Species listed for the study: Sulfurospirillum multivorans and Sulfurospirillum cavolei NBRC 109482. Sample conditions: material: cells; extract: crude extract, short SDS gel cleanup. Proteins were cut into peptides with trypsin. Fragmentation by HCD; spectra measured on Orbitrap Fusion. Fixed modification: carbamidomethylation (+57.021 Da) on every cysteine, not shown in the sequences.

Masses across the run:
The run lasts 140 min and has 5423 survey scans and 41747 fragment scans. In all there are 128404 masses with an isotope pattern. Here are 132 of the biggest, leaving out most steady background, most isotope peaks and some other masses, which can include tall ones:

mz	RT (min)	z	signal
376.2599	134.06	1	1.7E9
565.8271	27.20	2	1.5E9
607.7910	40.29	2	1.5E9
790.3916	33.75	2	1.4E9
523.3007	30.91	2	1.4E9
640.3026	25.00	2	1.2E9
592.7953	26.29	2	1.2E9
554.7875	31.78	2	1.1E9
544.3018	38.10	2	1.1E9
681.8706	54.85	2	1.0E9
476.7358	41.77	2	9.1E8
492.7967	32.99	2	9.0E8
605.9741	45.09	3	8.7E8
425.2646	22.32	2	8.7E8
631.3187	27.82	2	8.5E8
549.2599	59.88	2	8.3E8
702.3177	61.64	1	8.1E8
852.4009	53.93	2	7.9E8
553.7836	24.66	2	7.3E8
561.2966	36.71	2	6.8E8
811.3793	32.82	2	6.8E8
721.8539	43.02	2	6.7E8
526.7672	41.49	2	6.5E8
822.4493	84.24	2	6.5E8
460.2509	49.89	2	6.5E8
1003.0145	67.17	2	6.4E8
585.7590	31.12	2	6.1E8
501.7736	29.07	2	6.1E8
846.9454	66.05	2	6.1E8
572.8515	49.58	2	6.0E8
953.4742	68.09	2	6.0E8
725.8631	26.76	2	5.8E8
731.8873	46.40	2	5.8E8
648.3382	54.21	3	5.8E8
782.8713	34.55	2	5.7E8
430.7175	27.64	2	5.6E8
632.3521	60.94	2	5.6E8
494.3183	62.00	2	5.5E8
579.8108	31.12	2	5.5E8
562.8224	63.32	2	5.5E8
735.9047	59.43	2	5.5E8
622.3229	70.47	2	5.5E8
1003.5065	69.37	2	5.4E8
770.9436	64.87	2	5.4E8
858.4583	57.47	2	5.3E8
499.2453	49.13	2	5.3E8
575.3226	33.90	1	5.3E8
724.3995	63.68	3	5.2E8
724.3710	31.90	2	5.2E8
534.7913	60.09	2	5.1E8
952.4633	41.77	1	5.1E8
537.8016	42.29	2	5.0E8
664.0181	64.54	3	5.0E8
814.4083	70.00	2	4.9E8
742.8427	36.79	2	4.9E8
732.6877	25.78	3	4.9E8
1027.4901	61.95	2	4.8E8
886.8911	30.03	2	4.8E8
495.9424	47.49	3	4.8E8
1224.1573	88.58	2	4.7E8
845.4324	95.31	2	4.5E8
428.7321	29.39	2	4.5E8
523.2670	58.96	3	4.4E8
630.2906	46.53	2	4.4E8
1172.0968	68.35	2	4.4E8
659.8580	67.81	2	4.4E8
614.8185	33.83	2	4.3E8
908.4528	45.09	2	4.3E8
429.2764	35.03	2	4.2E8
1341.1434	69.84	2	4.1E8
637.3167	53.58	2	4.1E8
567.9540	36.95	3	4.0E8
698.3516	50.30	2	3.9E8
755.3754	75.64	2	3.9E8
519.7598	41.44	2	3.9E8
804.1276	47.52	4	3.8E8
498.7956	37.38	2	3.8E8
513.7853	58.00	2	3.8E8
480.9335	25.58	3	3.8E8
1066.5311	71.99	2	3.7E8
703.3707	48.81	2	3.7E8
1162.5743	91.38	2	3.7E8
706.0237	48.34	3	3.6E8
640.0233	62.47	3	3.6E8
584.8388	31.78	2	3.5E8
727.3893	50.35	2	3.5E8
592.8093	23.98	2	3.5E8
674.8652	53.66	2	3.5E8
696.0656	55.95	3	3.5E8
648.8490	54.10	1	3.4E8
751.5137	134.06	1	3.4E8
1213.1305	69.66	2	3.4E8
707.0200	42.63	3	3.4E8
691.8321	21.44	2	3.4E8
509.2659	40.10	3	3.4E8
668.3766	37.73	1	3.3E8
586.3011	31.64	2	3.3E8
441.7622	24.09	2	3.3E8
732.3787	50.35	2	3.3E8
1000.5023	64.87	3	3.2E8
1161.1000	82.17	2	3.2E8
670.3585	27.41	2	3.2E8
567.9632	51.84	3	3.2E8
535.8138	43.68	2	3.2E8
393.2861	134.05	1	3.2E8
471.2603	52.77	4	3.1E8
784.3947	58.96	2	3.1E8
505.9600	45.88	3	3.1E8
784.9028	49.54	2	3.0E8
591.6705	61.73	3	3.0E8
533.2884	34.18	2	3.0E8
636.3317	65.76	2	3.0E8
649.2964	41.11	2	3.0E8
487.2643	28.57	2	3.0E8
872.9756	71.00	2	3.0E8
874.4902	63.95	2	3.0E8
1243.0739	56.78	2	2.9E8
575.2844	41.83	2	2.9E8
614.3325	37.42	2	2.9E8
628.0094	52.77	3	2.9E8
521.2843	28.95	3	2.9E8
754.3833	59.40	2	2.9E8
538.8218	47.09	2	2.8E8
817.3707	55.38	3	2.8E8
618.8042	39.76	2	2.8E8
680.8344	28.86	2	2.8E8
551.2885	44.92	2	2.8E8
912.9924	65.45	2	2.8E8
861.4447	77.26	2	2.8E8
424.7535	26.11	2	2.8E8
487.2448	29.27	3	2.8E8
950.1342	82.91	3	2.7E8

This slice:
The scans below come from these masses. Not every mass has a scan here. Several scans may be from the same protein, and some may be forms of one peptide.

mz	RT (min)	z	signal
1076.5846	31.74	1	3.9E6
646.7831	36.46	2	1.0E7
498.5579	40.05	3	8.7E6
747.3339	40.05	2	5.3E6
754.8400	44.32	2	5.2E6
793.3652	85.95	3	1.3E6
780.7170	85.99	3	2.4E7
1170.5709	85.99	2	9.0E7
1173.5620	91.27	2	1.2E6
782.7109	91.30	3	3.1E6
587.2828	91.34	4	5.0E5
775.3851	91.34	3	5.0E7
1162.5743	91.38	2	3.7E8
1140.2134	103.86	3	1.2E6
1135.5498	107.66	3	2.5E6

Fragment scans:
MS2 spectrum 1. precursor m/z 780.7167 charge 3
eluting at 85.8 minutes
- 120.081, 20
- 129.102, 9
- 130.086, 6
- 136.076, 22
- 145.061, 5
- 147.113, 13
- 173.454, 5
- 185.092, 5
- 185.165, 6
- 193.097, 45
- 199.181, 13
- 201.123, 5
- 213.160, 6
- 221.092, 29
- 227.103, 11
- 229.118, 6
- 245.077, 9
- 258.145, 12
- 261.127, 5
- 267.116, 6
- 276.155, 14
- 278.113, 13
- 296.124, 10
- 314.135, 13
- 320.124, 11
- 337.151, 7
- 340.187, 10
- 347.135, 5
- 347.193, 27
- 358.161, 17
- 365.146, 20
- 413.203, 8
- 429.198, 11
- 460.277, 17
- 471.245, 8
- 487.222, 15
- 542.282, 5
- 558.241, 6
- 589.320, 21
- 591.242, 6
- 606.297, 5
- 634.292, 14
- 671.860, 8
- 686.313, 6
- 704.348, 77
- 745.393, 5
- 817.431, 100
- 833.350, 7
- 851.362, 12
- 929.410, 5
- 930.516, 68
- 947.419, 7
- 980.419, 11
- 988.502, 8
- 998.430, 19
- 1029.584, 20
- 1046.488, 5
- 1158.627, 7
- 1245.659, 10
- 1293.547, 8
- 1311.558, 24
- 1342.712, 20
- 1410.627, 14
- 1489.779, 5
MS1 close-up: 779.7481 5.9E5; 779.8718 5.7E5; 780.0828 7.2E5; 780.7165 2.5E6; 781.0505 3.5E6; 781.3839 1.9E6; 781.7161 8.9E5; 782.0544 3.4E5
Proposed peptides:
  GYGSPEIM[Oxidation]FPSEVLIDELAEK (99%)
From: Aldehyde oxidoreductase (SMUL_2101, A0AA86AMD8)
Identified fragments:
120.081	immonium F
129.102	y1-H2O
130.086	y1-NH3
136.076	immonium Y
145.061	internal-GS
147.113	y1
185.092	internal-SP
185.165	internal-VL-CO
193.097	a2
201.123	internal-EV-CO
213.160	internal-VL
221.092	b2
227.103	internal-PE
229.118	internal-EV
245.077	internal-DE
258.145	y2-H2O
261.127	internal-IM[Oxidation]
276.155	y2
278.113	b3
296.124	internal-SPE-H2O
314.135	internal-SPE
337.151	a4
340.187	internal-PEI
347.135	b4-H2O
347.193	y3
358.161	internal-IDE
365.146	b4
413.203	internal-PSEV
429.198	internal-DELA
460.277	y4
471.245	internal-LIDE
487.222	internal-PEIM[Oxidation]
589.320	y5
591.242	b6
634.292	internal-PEIM[Oxidation]F
671.860	y12++
686.313	b7-H2O
704.348	y6
745.393	y13++
817.431	y7
833.350	b8-H2O
851.362	b8
930.516	y8
980.419	b9-H2O
988.502	y17++
998.430	b9
1029.584	y9
1158.627	y10
1245.659	y11
1293.547	b12-H2O
1311.558	b12
1342.712	y12
1410.627	b13
1489.779	y13

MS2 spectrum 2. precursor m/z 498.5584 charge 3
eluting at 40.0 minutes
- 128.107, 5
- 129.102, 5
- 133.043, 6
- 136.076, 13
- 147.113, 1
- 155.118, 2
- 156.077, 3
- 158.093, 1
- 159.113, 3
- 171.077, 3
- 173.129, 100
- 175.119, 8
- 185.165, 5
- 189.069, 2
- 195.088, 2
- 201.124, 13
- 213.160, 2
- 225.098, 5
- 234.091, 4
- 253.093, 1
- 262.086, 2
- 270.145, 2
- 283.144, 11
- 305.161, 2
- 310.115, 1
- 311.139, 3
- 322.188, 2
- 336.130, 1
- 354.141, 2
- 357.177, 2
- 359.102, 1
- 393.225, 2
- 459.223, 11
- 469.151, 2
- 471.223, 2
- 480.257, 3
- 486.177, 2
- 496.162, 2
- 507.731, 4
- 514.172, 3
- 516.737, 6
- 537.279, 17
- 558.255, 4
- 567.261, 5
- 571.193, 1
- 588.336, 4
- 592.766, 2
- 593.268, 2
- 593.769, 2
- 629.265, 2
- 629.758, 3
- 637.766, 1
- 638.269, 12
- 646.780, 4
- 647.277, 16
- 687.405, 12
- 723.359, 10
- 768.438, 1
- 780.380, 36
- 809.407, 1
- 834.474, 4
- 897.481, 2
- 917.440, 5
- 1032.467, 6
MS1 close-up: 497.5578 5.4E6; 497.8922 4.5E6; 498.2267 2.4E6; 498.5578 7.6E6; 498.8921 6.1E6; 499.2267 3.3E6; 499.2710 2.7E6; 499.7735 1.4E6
Proposed peptides:
  TVCTN[Deamidated]HGWGSAFR (99%)
From: Aldehyde oxidoreductase (SMUL_2101, A0AA86AMD8)
Identified fragments:
133.043	immonium C(cam)
158.093	y1-NH3
173.129	a2
175.119	y1
195.088	internal-HG
201.124	b2
225.098	internal-N[Deamidated]H-CO
234.091	internal-CT-CO
253.093	internal-N[Deamidated]H
262.086	internal-CT
305.161	y2-NH3
310.115	internal-N[Deamidated]HG
322.188	y2
336.130	internal-TN[Deamidated]H-H2O
354.141	internal-TN[Deamidated]H
393.225	y3
459.223	y8++
480.257	y4
507.731	y9-H2O++
514.172	internal-CTN[Deamidated]H
516.737	y9++
537.279	y5
558.255	y10-H2O++
567.261	y10++
638.269	y11-H2O++
647.277	y11++
723.359	y6
780.380	y7
917.440	y8
1032.467	y9

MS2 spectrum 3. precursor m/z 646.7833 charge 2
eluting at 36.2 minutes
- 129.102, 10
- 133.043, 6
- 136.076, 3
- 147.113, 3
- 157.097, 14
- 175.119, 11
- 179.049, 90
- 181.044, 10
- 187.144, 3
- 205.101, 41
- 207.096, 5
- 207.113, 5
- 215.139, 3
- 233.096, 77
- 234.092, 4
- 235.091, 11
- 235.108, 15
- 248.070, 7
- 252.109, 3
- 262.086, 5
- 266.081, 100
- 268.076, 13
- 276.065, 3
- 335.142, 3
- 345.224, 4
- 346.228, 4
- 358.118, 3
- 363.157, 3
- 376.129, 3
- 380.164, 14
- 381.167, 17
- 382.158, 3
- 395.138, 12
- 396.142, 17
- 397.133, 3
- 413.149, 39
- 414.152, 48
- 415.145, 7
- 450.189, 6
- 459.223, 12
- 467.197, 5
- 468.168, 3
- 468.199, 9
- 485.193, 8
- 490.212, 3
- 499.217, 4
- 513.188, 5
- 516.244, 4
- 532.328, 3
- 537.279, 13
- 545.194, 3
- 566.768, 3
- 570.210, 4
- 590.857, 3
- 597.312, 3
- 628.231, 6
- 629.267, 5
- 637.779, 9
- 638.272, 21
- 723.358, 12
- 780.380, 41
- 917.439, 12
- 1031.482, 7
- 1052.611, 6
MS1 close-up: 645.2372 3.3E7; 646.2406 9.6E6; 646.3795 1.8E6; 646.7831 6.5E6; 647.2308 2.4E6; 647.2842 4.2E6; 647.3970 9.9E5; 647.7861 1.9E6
Compared with scan 2, this peptide measures about 201.10 Da lighter. The peaks in common include scan 2's y1, y5, y6, y7, y8 and y8++.
Proposed peptides:
  CTNHGWGSAFR (99%)
From: Aldehyde oxidoreductase (SMUL_2101, A0AA86AMD8)
Identified fragments:
133.043	a1
175.119	y1
234.092	a2
262.086	b2
358.118	b3-H2O
376.129	b3
381.167	internal-HGW
459.223	y8++
485.193	a4
513.188	b4
516.244	y9++
537.279	y5
566.768	y10++
570.210	b5
637.779	precursor-H2O++
638.272	precursor-NH3++
723.358	y6
780.380	y7
917.439	y8
1031.482	y9

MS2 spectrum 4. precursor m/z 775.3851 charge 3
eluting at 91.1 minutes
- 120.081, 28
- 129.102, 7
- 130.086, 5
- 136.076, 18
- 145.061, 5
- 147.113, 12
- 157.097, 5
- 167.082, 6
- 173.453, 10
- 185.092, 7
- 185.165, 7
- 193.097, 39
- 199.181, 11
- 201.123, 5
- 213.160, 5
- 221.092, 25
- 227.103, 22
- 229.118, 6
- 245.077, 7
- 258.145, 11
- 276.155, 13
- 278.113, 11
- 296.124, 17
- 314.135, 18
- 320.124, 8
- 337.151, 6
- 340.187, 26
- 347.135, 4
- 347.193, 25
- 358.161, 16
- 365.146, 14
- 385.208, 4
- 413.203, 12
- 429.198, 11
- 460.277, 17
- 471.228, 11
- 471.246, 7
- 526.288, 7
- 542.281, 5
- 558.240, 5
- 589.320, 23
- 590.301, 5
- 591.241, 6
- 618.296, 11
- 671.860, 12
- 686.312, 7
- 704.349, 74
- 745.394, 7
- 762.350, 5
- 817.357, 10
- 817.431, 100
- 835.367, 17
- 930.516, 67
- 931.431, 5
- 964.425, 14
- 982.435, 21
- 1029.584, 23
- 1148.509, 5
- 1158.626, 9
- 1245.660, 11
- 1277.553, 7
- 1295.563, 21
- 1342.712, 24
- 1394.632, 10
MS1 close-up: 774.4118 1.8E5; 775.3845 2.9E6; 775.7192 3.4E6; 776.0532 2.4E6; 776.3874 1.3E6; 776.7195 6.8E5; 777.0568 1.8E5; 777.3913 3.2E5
Relative to scan 1, this peptide measures about 15.99 Da lighter. Shared peaks include scan 1's y7, y8, y9, y10, y11, y12, y12++ and y13++. Shifted by that mass: that scan's b8 to 835.367, b9 to 982.435, b12 to 1295.563, b13 to 1394.632.
Proposed peptides:
  GYGSPEIMFPSEVLIDELAEK (99%)
From: Aldehyde oxidoreductase (SMUL_2101, A0AA86AMD8)
Identified fragments:
120.081	immonium F
129.102	y1-H2O
130.086	y1-NH3
136.076	immonium Y
145.061	internal-GS
147.113	y1
157.097	internal-SP-CO
167.082	internal-SP-H2O
185.092	internal-SP
185.165	internal-VL-CO
193.097	a2
201.123	internal-EV-CO
213.160	internal-VL
221.092	b2
227.103	internal-PE
229.118	internal-EV
245.077	internal-DE
258.145	y2-H2O
276.155	y2
278.113	b3
296.124	internal-SPE-H2O
314.135	internal-SPE
337.151	a4
340.187	internal-PEI
347.135	b4-H2O
347.193	y3
358.161	internal-IDE
365.146	b4
413.203	internal-PSEV
429.198	internal-DELA
460.277	y4
471.228	internal-PEIM
471.246	internal-LIDE
526.288	internal-PSEVL
589.320	y5
591.241	b6
618.296	internal-PEIMF
671.860	y12++
686.312	b7-H2O
704.349	y6
745.394	y13++
817.357	b8-H2O
817.431	y7
835.367	b8
930.516	y8
964.425	b9-H2O
982.435	b9
1029.584	y9
1148.509	b11-H2O
1158.626	y10
1245.660	y11
1277.553	b12-H2O
1295.563	b12
1342.712	y12
1394.632	b13

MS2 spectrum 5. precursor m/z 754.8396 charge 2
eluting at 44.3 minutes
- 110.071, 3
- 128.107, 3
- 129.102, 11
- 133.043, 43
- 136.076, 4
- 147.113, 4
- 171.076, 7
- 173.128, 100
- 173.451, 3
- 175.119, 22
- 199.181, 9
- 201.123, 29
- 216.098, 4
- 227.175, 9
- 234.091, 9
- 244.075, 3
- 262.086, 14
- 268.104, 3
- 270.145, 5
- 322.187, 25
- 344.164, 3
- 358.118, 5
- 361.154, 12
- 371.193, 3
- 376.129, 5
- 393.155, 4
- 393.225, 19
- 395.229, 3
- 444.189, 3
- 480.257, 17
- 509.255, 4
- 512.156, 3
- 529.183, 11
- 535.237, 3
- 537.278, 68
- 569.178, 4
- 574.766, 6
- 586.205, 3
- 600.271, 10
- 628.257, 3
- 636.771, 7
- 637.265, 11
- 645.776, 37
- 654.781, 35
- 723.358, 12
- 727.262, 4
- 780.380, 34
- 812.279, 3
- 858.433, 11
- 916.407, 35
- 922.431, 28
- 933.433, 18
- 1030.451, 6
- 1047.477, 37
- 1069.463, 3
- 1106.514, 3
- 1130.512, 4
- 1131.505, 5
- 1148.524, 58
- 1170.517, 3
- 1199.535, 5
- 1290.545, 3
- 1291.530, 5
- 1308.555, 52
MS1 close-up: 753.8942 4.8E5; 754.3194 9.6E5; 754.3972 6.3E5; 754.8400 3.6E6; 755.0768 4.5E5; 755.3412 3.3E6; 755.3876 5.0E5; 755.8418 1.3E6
Compared with scan 2, this peptide measures about 15.01 Da heavier. The peaks in common include that scan's b2, y1, y2, y3, y4, y5, y6 and y7. Moved by the same mass, divided by the ion's charge: that scan's y9 to 1047.477, y10++ to 574.766, y11++ to 654.781.
Proposed peptides:
  TVCTNH[Oxidation]GWGSAFR (90%)
From: Aldehyde oxidoreductase (SMUL_2101, A0AA86AMD8)
Identified fragments:
110.071	immonium H
133.043	immonium C(cam)
173.128	a2
175.119	y1
201.123	b2
216.098	internal-TN
234.091	internal-CT-CO
244.075	internal-CT-H2O
262.086	internal-CT
268.104	internal-NH[Oxidation]
322.187	y2
358.118	internal-CTN-H2O
361.154	b3
376.129	internal-CTN
393.225	y3
444.189	b4-H2O
480.257	y4
529.183	internal-CTNH[Oxidation]
537.278	y5
574.766	y10++
645.776	y11-H2O++
654.781	y11++
723.358	y6
780.380	y7
916.407	y8-NH3
933.433	y8
1030.451	y9-NH3
1047.477	y9
1130.512	y10-H2O
1131.505	y10-NH3
1148.524	y10
1290.545	y11-H2O
1291.530	y11-NH3
1308.555	y11

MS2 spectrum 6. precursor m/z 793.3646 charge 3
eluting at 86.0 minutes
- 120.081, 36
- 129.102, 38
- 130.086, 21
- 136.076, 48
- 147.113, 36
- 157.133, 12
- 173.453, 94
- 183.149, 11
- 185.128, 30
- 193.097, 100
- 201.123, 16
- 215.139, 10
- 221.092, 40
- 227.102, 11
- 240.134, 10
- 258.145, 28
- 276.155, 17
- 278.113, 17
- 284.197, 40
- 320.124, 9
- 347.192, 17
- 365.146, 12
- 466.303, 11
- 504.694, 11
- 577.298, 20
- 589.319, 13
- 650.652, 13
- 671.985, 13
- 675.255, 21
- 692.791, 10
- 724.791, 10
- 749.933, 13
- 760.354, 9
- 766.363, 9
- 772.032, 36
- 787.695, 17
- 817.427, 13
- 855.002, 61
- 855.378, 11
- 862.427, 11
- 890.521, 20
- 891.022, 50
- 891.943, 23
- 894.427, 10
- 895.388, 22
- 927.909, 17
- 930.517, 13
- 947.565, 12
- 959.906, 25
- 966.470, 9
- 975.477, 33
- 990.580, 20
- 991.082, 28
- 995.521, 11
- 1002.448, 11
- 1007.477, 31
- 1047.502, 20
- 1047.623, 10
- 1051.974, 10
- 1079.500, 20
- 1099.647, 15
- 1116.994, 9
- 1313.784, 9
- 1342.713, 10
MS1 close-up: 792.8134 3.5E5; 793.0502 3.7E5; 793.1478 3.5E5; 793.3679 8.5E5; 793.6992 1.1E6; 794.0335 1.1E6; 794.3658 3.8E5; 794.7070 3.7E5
Against scan 1, the neutral mass is about 37.94 Da heavier. The peaks in common include that scan's b3, b4, y1, y2, y3, y5, y7 and y8. Moved by the same mass, divided by the ion's charge: scan 1's y17++ to 1007.477.
Proposed peptides:
  GYGSPEIM[Oxidation]FPSEVLIDELAEK, carrying a calcium ion in place of two protons (+37.947 Da) at an undetermined site (90%)
From: Aldehyde oxidoreductase (SMUL_2101, A0AA86AMD8)
Identified fragments:
120.081	immonium F
129.102	y1-H2O
130.086	y1-NH3
136.076	immonium Y
147.113	y1
193.097	a2
221.092	b2
258.145	y2-H2O
276.155	y2
278.113	b3
347.192	y3
365.146	b4
589.319	y5
772.032	precursor-CH4SO+++
787.695	precursor-NH3+++
817.427	y7
862.427	y15-CH4SO++
894.427	y15++
930.517	y8
975.477	y17-CH4SO++
1007.477	y17++
1047.502	y19-CH4SO++
1079.500	y19++

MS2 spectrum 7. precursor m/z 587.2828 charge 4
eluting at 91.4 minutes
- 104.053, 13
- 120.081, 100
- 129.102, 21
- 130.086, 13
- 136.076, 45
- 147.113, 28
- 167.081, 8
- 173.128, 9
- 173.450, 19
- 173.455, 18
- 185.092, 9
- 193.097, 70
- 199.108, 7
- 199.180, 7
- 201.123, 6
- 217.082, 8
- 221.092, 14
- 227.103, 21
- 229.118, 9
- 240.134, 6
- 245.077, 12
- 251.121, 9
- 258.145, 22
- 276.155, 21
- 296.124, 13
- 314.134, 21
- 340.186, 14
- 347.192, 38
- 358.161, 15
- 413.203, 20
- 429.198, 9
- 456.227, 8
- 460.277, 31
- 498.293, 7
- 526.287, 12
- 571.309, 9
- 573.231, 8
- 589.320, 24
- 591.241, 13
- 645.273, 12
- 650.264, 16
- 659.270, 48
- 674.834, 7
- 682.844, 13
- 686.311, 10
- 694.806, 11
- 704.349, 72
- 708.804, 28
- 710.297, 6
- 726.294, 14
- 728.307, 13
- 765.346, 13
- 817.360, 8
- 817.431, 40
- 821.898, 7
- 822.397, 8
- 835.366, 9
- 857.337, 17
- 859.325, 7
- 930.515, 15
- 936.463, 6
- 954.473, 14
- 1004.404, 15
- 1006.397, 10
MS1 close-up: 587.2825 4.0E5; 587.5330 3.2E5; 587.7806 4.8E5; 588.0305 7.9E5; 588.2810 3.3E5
Relative to scan 4, the neutral mass is about 21.97 Da heavier. Shared peaks include scan 4's y1, y2, y3, y4, y5, y6, y7 and y8. Shifted by that mass, divided by the ion's charge: scan 4's y12++ to 682.844.
Proposed peptides:
  GYGSPEIMFPSEVLIDELAEK with a sodium ion in place of a proton (+21.982 Da); the site is not settled (90%)
From: Aldehyde oxidoreductase (SMUL_2101, A0AA86AMD8)
Identified fragments:
104.053	immonium M
120.081	immonium F
129.102	y1-H2O
130.086	y1-NH3
136.076	immonium Y
147.113	y1
167.081	internal-SP-H2O
185.092	internal-SP
193.097	a2
199.108	internal-PE-CO
201.123	internal-ID-CO
217.082	internal-DE-CO
221.092	b2
227.103	internal-PE
229.118	internal-ID
245.077	internal-DE
258.145	y2-H2O
276.155	y2
296.124	internal-SPE-H2O
314.134	internal-SPE
340.186	internal-PEI
347.192	y3
358.161	internal-IDE
429.198	internal-DELA
460.277	y4
571.309	y5-H2O
573.231	b6-H2O
589.320	y5
591.241	b6
682.844	y12++
686.311	b7-H2O
704.349	y6
817.360	b8-H2O
817.431	y7
821.898	y14++
822.397	y14++ 13C
835.366	b8
930.515	y8

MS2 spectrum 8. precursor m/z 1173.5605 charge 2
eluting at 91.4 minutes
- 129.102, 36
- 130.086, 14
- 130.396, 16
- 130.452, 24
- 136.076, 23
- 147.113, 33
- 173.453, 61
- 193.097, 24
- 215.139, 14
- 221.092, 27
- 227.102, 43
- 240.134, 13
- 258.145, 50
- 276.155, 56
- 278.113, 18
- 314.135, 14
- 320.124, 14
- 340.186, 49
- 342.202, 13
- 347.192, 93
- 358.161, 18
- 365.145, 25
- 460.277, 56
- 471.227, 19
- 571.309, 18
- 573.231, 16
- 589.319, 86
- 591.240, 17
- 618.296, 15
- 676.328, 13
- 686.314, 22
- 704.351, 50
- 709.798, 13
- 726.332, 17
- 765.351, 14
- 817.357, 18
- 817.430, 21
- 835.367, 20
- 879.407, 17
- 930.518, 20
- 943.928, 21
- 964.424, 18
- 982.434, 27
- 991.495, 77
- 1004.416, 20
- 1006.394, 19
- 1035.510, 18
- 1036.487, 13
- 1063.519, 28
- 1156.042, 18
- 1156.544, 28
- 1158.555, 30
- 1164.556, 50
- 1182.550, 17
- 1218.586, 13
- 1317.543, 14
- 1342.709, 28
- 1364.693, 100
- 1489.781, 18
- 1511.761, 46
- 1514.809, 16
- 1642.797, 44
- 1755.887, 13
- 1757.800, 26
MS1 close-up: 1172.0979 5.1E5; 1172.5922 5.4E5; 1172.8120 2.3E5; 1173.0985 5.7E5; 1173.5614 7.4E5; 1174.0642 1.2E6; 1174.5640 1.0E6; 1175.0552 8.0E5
The same neutral mass as scan 7, at another charge and at about the same time. Recurring here: scan 7's y1, y2, y3, y4, y5, y6, y7 and y8.
Proposed peptides:
  GYGSPEIMFPSEVLIDELAEK with a sodium ion in place of a proton (+21.982 Da); the site is not settled (90%)
From: Aldehyde oxidoreductase (SMUL_2101, A0AA86AMD8)
Identified fragments:
129.102	y1-H2O
130.086	y1-NH3
136.076	immonium Y
147.113	y1
193.097	a2
221.092	b2
227.102	internal-PE
258.145	y2-H2O
276.155	y2
278.113	b3
314.135	internal-SPE
340.186	internal-PEI
342.202	internal-LID
347.192	y3
358.161	internal-IDE
365.145	b4
460.277	y4
471.227	internal-PEIM
571.309	y5-H2O
573.231	b6-H2O
589.319	y5
591.240	b6
618.296	internal-PEIMF
686.314	b7-H2O
704.351	y6
817.357	b8-H2O
817.430	y7
835.367	b8
930.518	y8
964.424	b9-H2O
982.434	b9
991.495	y17++
1063.519	y19++
1164.556	precursor-H2O++
1317.543	b12
1364.693	y12
1511.761	y13
1755.887	y15
1757.800	b16

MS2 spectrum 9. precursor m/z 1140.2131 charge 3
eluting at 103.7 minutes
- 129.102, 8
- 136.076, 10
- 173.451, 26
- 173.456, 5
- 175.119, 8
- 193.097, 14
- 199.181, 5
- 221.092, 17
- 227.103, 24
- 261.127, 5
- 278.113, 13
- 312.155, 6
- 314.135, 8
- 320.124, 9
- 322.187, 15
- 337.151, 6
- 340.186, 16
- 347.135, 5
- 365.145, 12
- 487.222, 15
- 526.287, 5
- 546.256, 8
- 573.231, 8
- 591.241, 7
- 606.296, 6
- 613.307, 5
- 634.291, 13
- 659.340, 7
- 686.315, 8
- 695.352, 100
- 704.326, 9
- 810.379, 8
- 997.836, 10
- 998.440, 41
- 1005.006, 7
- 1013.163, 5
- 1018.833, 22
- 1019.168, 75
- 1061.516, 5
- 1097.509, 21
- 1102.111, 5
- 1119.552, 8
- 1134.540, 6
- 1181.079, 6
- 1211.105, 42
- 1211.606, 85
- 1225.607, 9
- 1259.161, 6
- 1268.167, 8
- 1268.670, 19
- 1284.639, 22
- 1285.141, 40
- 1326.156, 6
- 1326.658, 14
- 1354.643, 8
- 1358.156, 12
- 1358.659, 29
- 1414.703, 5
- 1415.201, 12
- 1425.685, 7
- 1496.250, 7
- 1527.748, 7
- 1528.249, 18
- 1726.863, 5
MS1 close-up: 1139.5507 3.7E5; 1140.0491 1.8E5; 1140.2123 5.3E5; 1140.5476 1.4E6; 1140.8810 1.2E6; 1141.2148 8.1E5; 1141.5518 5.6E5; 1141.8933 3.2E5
Compared with scan 1, this peptide measures about 1078.49 Da heavier. The peaks in common include that scan's b2, b3, b4 and b6. Moved by the same mass, divided by the ion's charge: that scan's y1 to 1225.607 (y10 here), y2 to 1354.643 (y11 here), y3 to 1425.685 (y12 here), y13++ to 1284.639 (y22++ here), y17++ to 1527.748 (y26++ here).
Proposed peptides:
  GYGSPEIM[Oxidation]FPSEVLIDELAEKVGMDPFEFR (99%)
From: Aldehyde oxidoreductase (SMUL_2101, A0AA86AMD8)
Identified fragments:
136.076	immonium Y
175.119	y1
193.097	a2
221.092	b2
227.103	internal-PE
261.127	internal-IM[Oxidation]
278.113	b3
314.135	internal-SPE
322.187	y2
337.151	a4
340.186	internal-PEI
347.135	b4-H2O
365.145	b4
487.222	internal-PEIM[Oxidation]
526.287	internal-PSEVL
573.231	b6-H2O
591.241	b6
613.307	y10++
634.291	internal-PEIM[Oxidation]F
686.315	b7-H2O
695.352	y5
704.326	b7
810.379	y6
1005.006	y17++
1097.509	y9
1134.540	precursor-NH3+++
1211.105	b22++
1211.606	b22++ 13C
1225.607	y10
1284.639	y22++
1285.141	y22++ 13C
1326.156	y23-CH4SO++
1326.658	y23-CH4SO++ 13C
1354.643	y11
1358.156	y23++
1358.659	y23++ 13C
1414.703	y24++
1415.201	y24++ 13C
1425.685	y12
1527.748	y26++
1528.249	y26++ 13C

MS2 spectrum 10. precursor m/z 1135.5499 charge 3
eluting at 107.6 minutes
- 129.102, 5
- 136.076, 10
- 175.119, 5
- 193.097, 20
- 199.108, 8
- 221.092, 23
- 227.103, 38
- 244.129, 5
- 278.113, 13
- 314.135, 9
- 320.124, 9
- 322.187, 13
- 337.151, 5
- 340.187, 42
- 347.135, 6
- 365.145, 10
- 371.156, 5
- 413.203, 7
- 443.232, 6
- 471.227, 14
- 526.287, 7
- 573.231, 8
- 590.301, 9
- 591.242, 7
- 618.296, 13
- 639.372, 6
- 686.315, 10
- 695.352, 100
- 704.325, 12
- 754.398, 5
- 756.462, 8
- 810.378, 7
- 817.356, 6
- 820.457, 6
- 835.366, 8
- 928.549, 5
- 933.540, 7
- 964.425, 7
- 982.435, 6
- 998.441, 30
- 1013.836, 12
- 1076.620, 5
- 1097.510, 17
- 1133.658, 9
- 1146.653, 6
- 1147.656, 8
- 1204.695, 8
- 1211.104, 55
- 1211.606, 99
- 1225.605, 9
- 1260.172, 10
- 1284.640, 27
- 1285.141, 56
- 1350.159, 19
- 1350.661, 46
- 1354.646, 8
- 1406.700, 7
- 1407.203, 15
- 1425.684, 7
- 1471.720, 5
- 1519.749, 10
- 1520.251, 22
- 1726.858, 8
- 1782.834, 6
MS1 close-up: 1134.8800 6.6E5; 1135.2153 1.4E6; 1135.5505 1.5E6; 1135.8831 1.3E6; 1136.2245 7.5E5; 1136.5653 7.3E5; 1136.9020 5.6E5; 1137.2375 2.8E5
Proposed peptides:
  GYGSPEIMFPSEVLIDELAEKVGMDPFEFR selected as M+2 (99%)
From: Aldehyde oxidoreductase (SMUL_2101, A0AA86AMD8)
Identified fragments:
136.076	immonium Y
175.119	y1
193.097	a2
199.108	internal-PE-CO
221.092	b2
227.103	internal-PE
278.113	b3
314.135	internal-SPE
322.187	y2
337.151	a4
340.187	internal-PEI
347.135	b4-H2O
365.145	b4
371.156	internal-GSPE
413.203	internal-PSEV
471.227	internal-PEIM
526.287	internal-PSEVL
573.231	b6-H2O
591.242	b6
618.296	internal-PEIMF
639.372	internal-PSEVLI
686.315	b7-H2O
695.352	y5
704.325	b7
810.378	y6
817.356	b8-H2O
835.366	b8
964.425	b9-H2O
982.435	b9
998.441	y8
1097.510	y9
1211.104	y21++
1211.606	y21++ 13C
1225.605	y10
1284.640	y22++
1285.141	y22++ 13C
1350.159	y23++
1350.661	y23++ 13C
1354.646	y11
1406.700	y24++
1407.203	y24++ 13C
1425.684	y12
1519.749	y26++
1520.251	y26++ 13C
1782.834	y15

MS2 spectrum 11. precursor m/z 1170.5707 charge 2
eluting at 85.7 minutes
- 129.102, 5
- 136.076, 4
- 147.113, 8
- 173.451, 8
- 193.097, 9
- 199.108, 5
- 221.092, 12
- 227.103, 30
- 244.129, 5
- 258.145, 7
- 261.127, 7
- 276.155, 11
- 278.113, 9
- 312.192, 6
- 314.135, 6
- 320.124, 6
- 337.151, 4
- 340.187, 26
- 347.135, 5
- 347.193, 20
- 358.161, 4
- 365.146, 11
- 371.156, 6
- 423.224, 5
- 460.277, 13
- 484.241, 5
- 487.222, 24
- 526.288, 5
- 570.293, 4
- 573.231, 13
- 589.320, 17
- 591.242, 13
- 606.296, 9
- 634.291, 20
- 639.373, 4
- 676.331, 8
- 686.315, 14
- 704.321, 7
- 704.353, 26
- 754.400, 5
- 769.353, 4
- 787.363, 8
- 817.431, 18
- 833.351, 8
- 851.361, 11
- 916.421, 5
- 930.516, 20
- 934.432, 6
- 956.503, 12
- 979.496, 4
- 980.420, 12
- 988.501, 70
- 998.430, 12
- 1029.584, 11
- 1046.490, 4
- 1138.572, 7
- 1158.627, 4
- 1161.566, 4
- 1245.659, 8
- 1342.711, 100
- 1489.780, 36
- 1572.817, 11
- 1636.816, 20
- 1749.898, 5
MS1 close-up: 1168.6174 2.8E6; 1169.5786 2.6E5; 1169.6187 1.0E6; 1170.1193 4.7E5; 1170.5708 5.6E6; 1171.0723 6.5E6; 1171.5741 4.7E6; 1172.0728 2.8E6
Same neutral mass as scan 1, at another charge and at about the same time. Recurring here: scan 1's y7, y8, y9, y10, y11, y12, y13 and y17++.
Proposed peptides:
  GYGSPEIM[Oxidation]FPSEVLIDELAEK (99%)
From: Aldehyde oxidoreductase (SMUL_2101, A0AA86AMD8)
Identified fragments:
129.102	y1-H2O
136.076	immonium Y
147.113	y1
193.097	a2
199.108	internal-PE-CO
221.092	b2
227.103	internal-PE
258.145	y2-H2O
261.127	internal-IM[Oxidation]
276.155	y2
278.113	b3
314.135	internal-SPE
337.151	a4
340.187	internal-PEI
347.135	b4-H2O
347.193	y3
358.161	internal-IDE
365.146	b4
371.156	internal-GSPE
460.277	y4
487.222	internal-PEIM[Oxidation]
526.288	internal-PSEVL
573.231	b6-H2O
589.320	y5
591.242	b6
634.291	internal-PEIM[Oxidation]F
639.373	internal-PSEVLI
676.331	a7
686.315	b7-H2O
704.321	b7
704.353	y6
787.363	b8-CH4SO
817.431	y7
833.351	b8-H2O
851.361	b8
930.516	y8
934.432	b9-CH4SO
956.503	y17-CH4SO++
979.496	y17-H2O++
980.420	b9-H2O
988.501	y17++
998.430	b9
1029.584	y9
1138.572	precursor-CH4SO++
1158.627	y10
1161.566	precursor-H2O++
1245.659	y11
1342.711	y12
1489.780	y13
1572.817	y14-CH4SO
1749.898	y15

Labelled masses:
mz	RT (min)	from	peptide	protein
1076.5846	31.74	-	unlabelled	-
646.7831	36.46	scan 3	CTNHGWGSAFR	Aldehyde oxidoreductase (A0AA86AMD8)
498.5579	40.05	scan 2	TVCTN[Deamidated]HGWGSAFR	Aldehyde oxidoreductase (A0AA86AMD8)
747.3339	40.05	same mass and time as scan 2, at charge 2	TVCTN[Deamidated]HGWGSAFR	Aldehyde oxidoreductase (A0AA86AMD8)
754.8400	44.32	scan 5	TVCTNH[Oxidation]GWGSAFR	Aldehyde oxidoreductase (A0AA86AMD8)
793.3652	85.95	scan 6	GYGSPEIM[Oxidation]FPSEVLIDELAEK and a calcium ion in place of two protons (+37.947 Da), position not fixed by the fragments	Aldehyde oxidoreductase (A0AA86AMD8)
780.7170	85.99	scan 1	GYGSPEIM[Oxidation]FPSEVLIDELAEK	Aldehyde oxidoreductase (A0AA86AMD8)
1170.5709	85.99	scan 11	GYGSPEIM[Oxidation]FPSEVLIDELAEK	Aldehyde oxidoreductase (A0AA86AMD8)
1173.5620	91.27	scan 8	GYGSPEIMFPSEVLIDELAEK + a sodium ion in place of a proton (+21.982 Da) (site open)	Aldehyde oxidoreductase (A0AA86AMD8)
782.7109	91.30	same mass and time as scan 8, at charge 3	GYGSPEIMFPSEVLIDELAEK plus a sodium ion in place of a proton (+21.982 Da), site not determined	Aldehyde oxidoreductase (A0AA86AMD8)
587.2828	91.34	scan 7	GYGSPEIMFPSEVLIDELAEK + a sodium ion in place of a proton (+21.982 Da) (site open)	Aldehyde oxidoreductase (A0AA86AMD8)
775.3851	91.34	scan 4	GYGSPEIMFPSEVLIDELAEK	Aldehyde oxidoreductase (A0AA86AMD8)
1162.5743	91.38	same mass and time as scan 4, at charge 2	GYGSPEIMFPSEVLIDELAEK	Aldehyde oxidoreductase (A0AA86AMD8)
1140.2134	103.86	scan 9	GYGSPEIM[Oxidation]FPSEVLIDELAEKVGMDPFEFR	Aldehyde oxidoreductase (A0AA86AMD8)
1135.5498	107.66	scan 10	GYGSPEIMFPSEVLIDELAEKVGMDPFEFR selected as M+2	Aldehyde oxidoreductase (A0AA86AMD8)

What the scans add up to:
- Scans 1, 2, 3, 4, 5, 6, 7, 8, 9, 10 and 11: 4 peptides of Aldehyde oxidoreductase (SMUL_2101, A0AA86AMD8). These scans cover residues 520-562 of its 906 residues.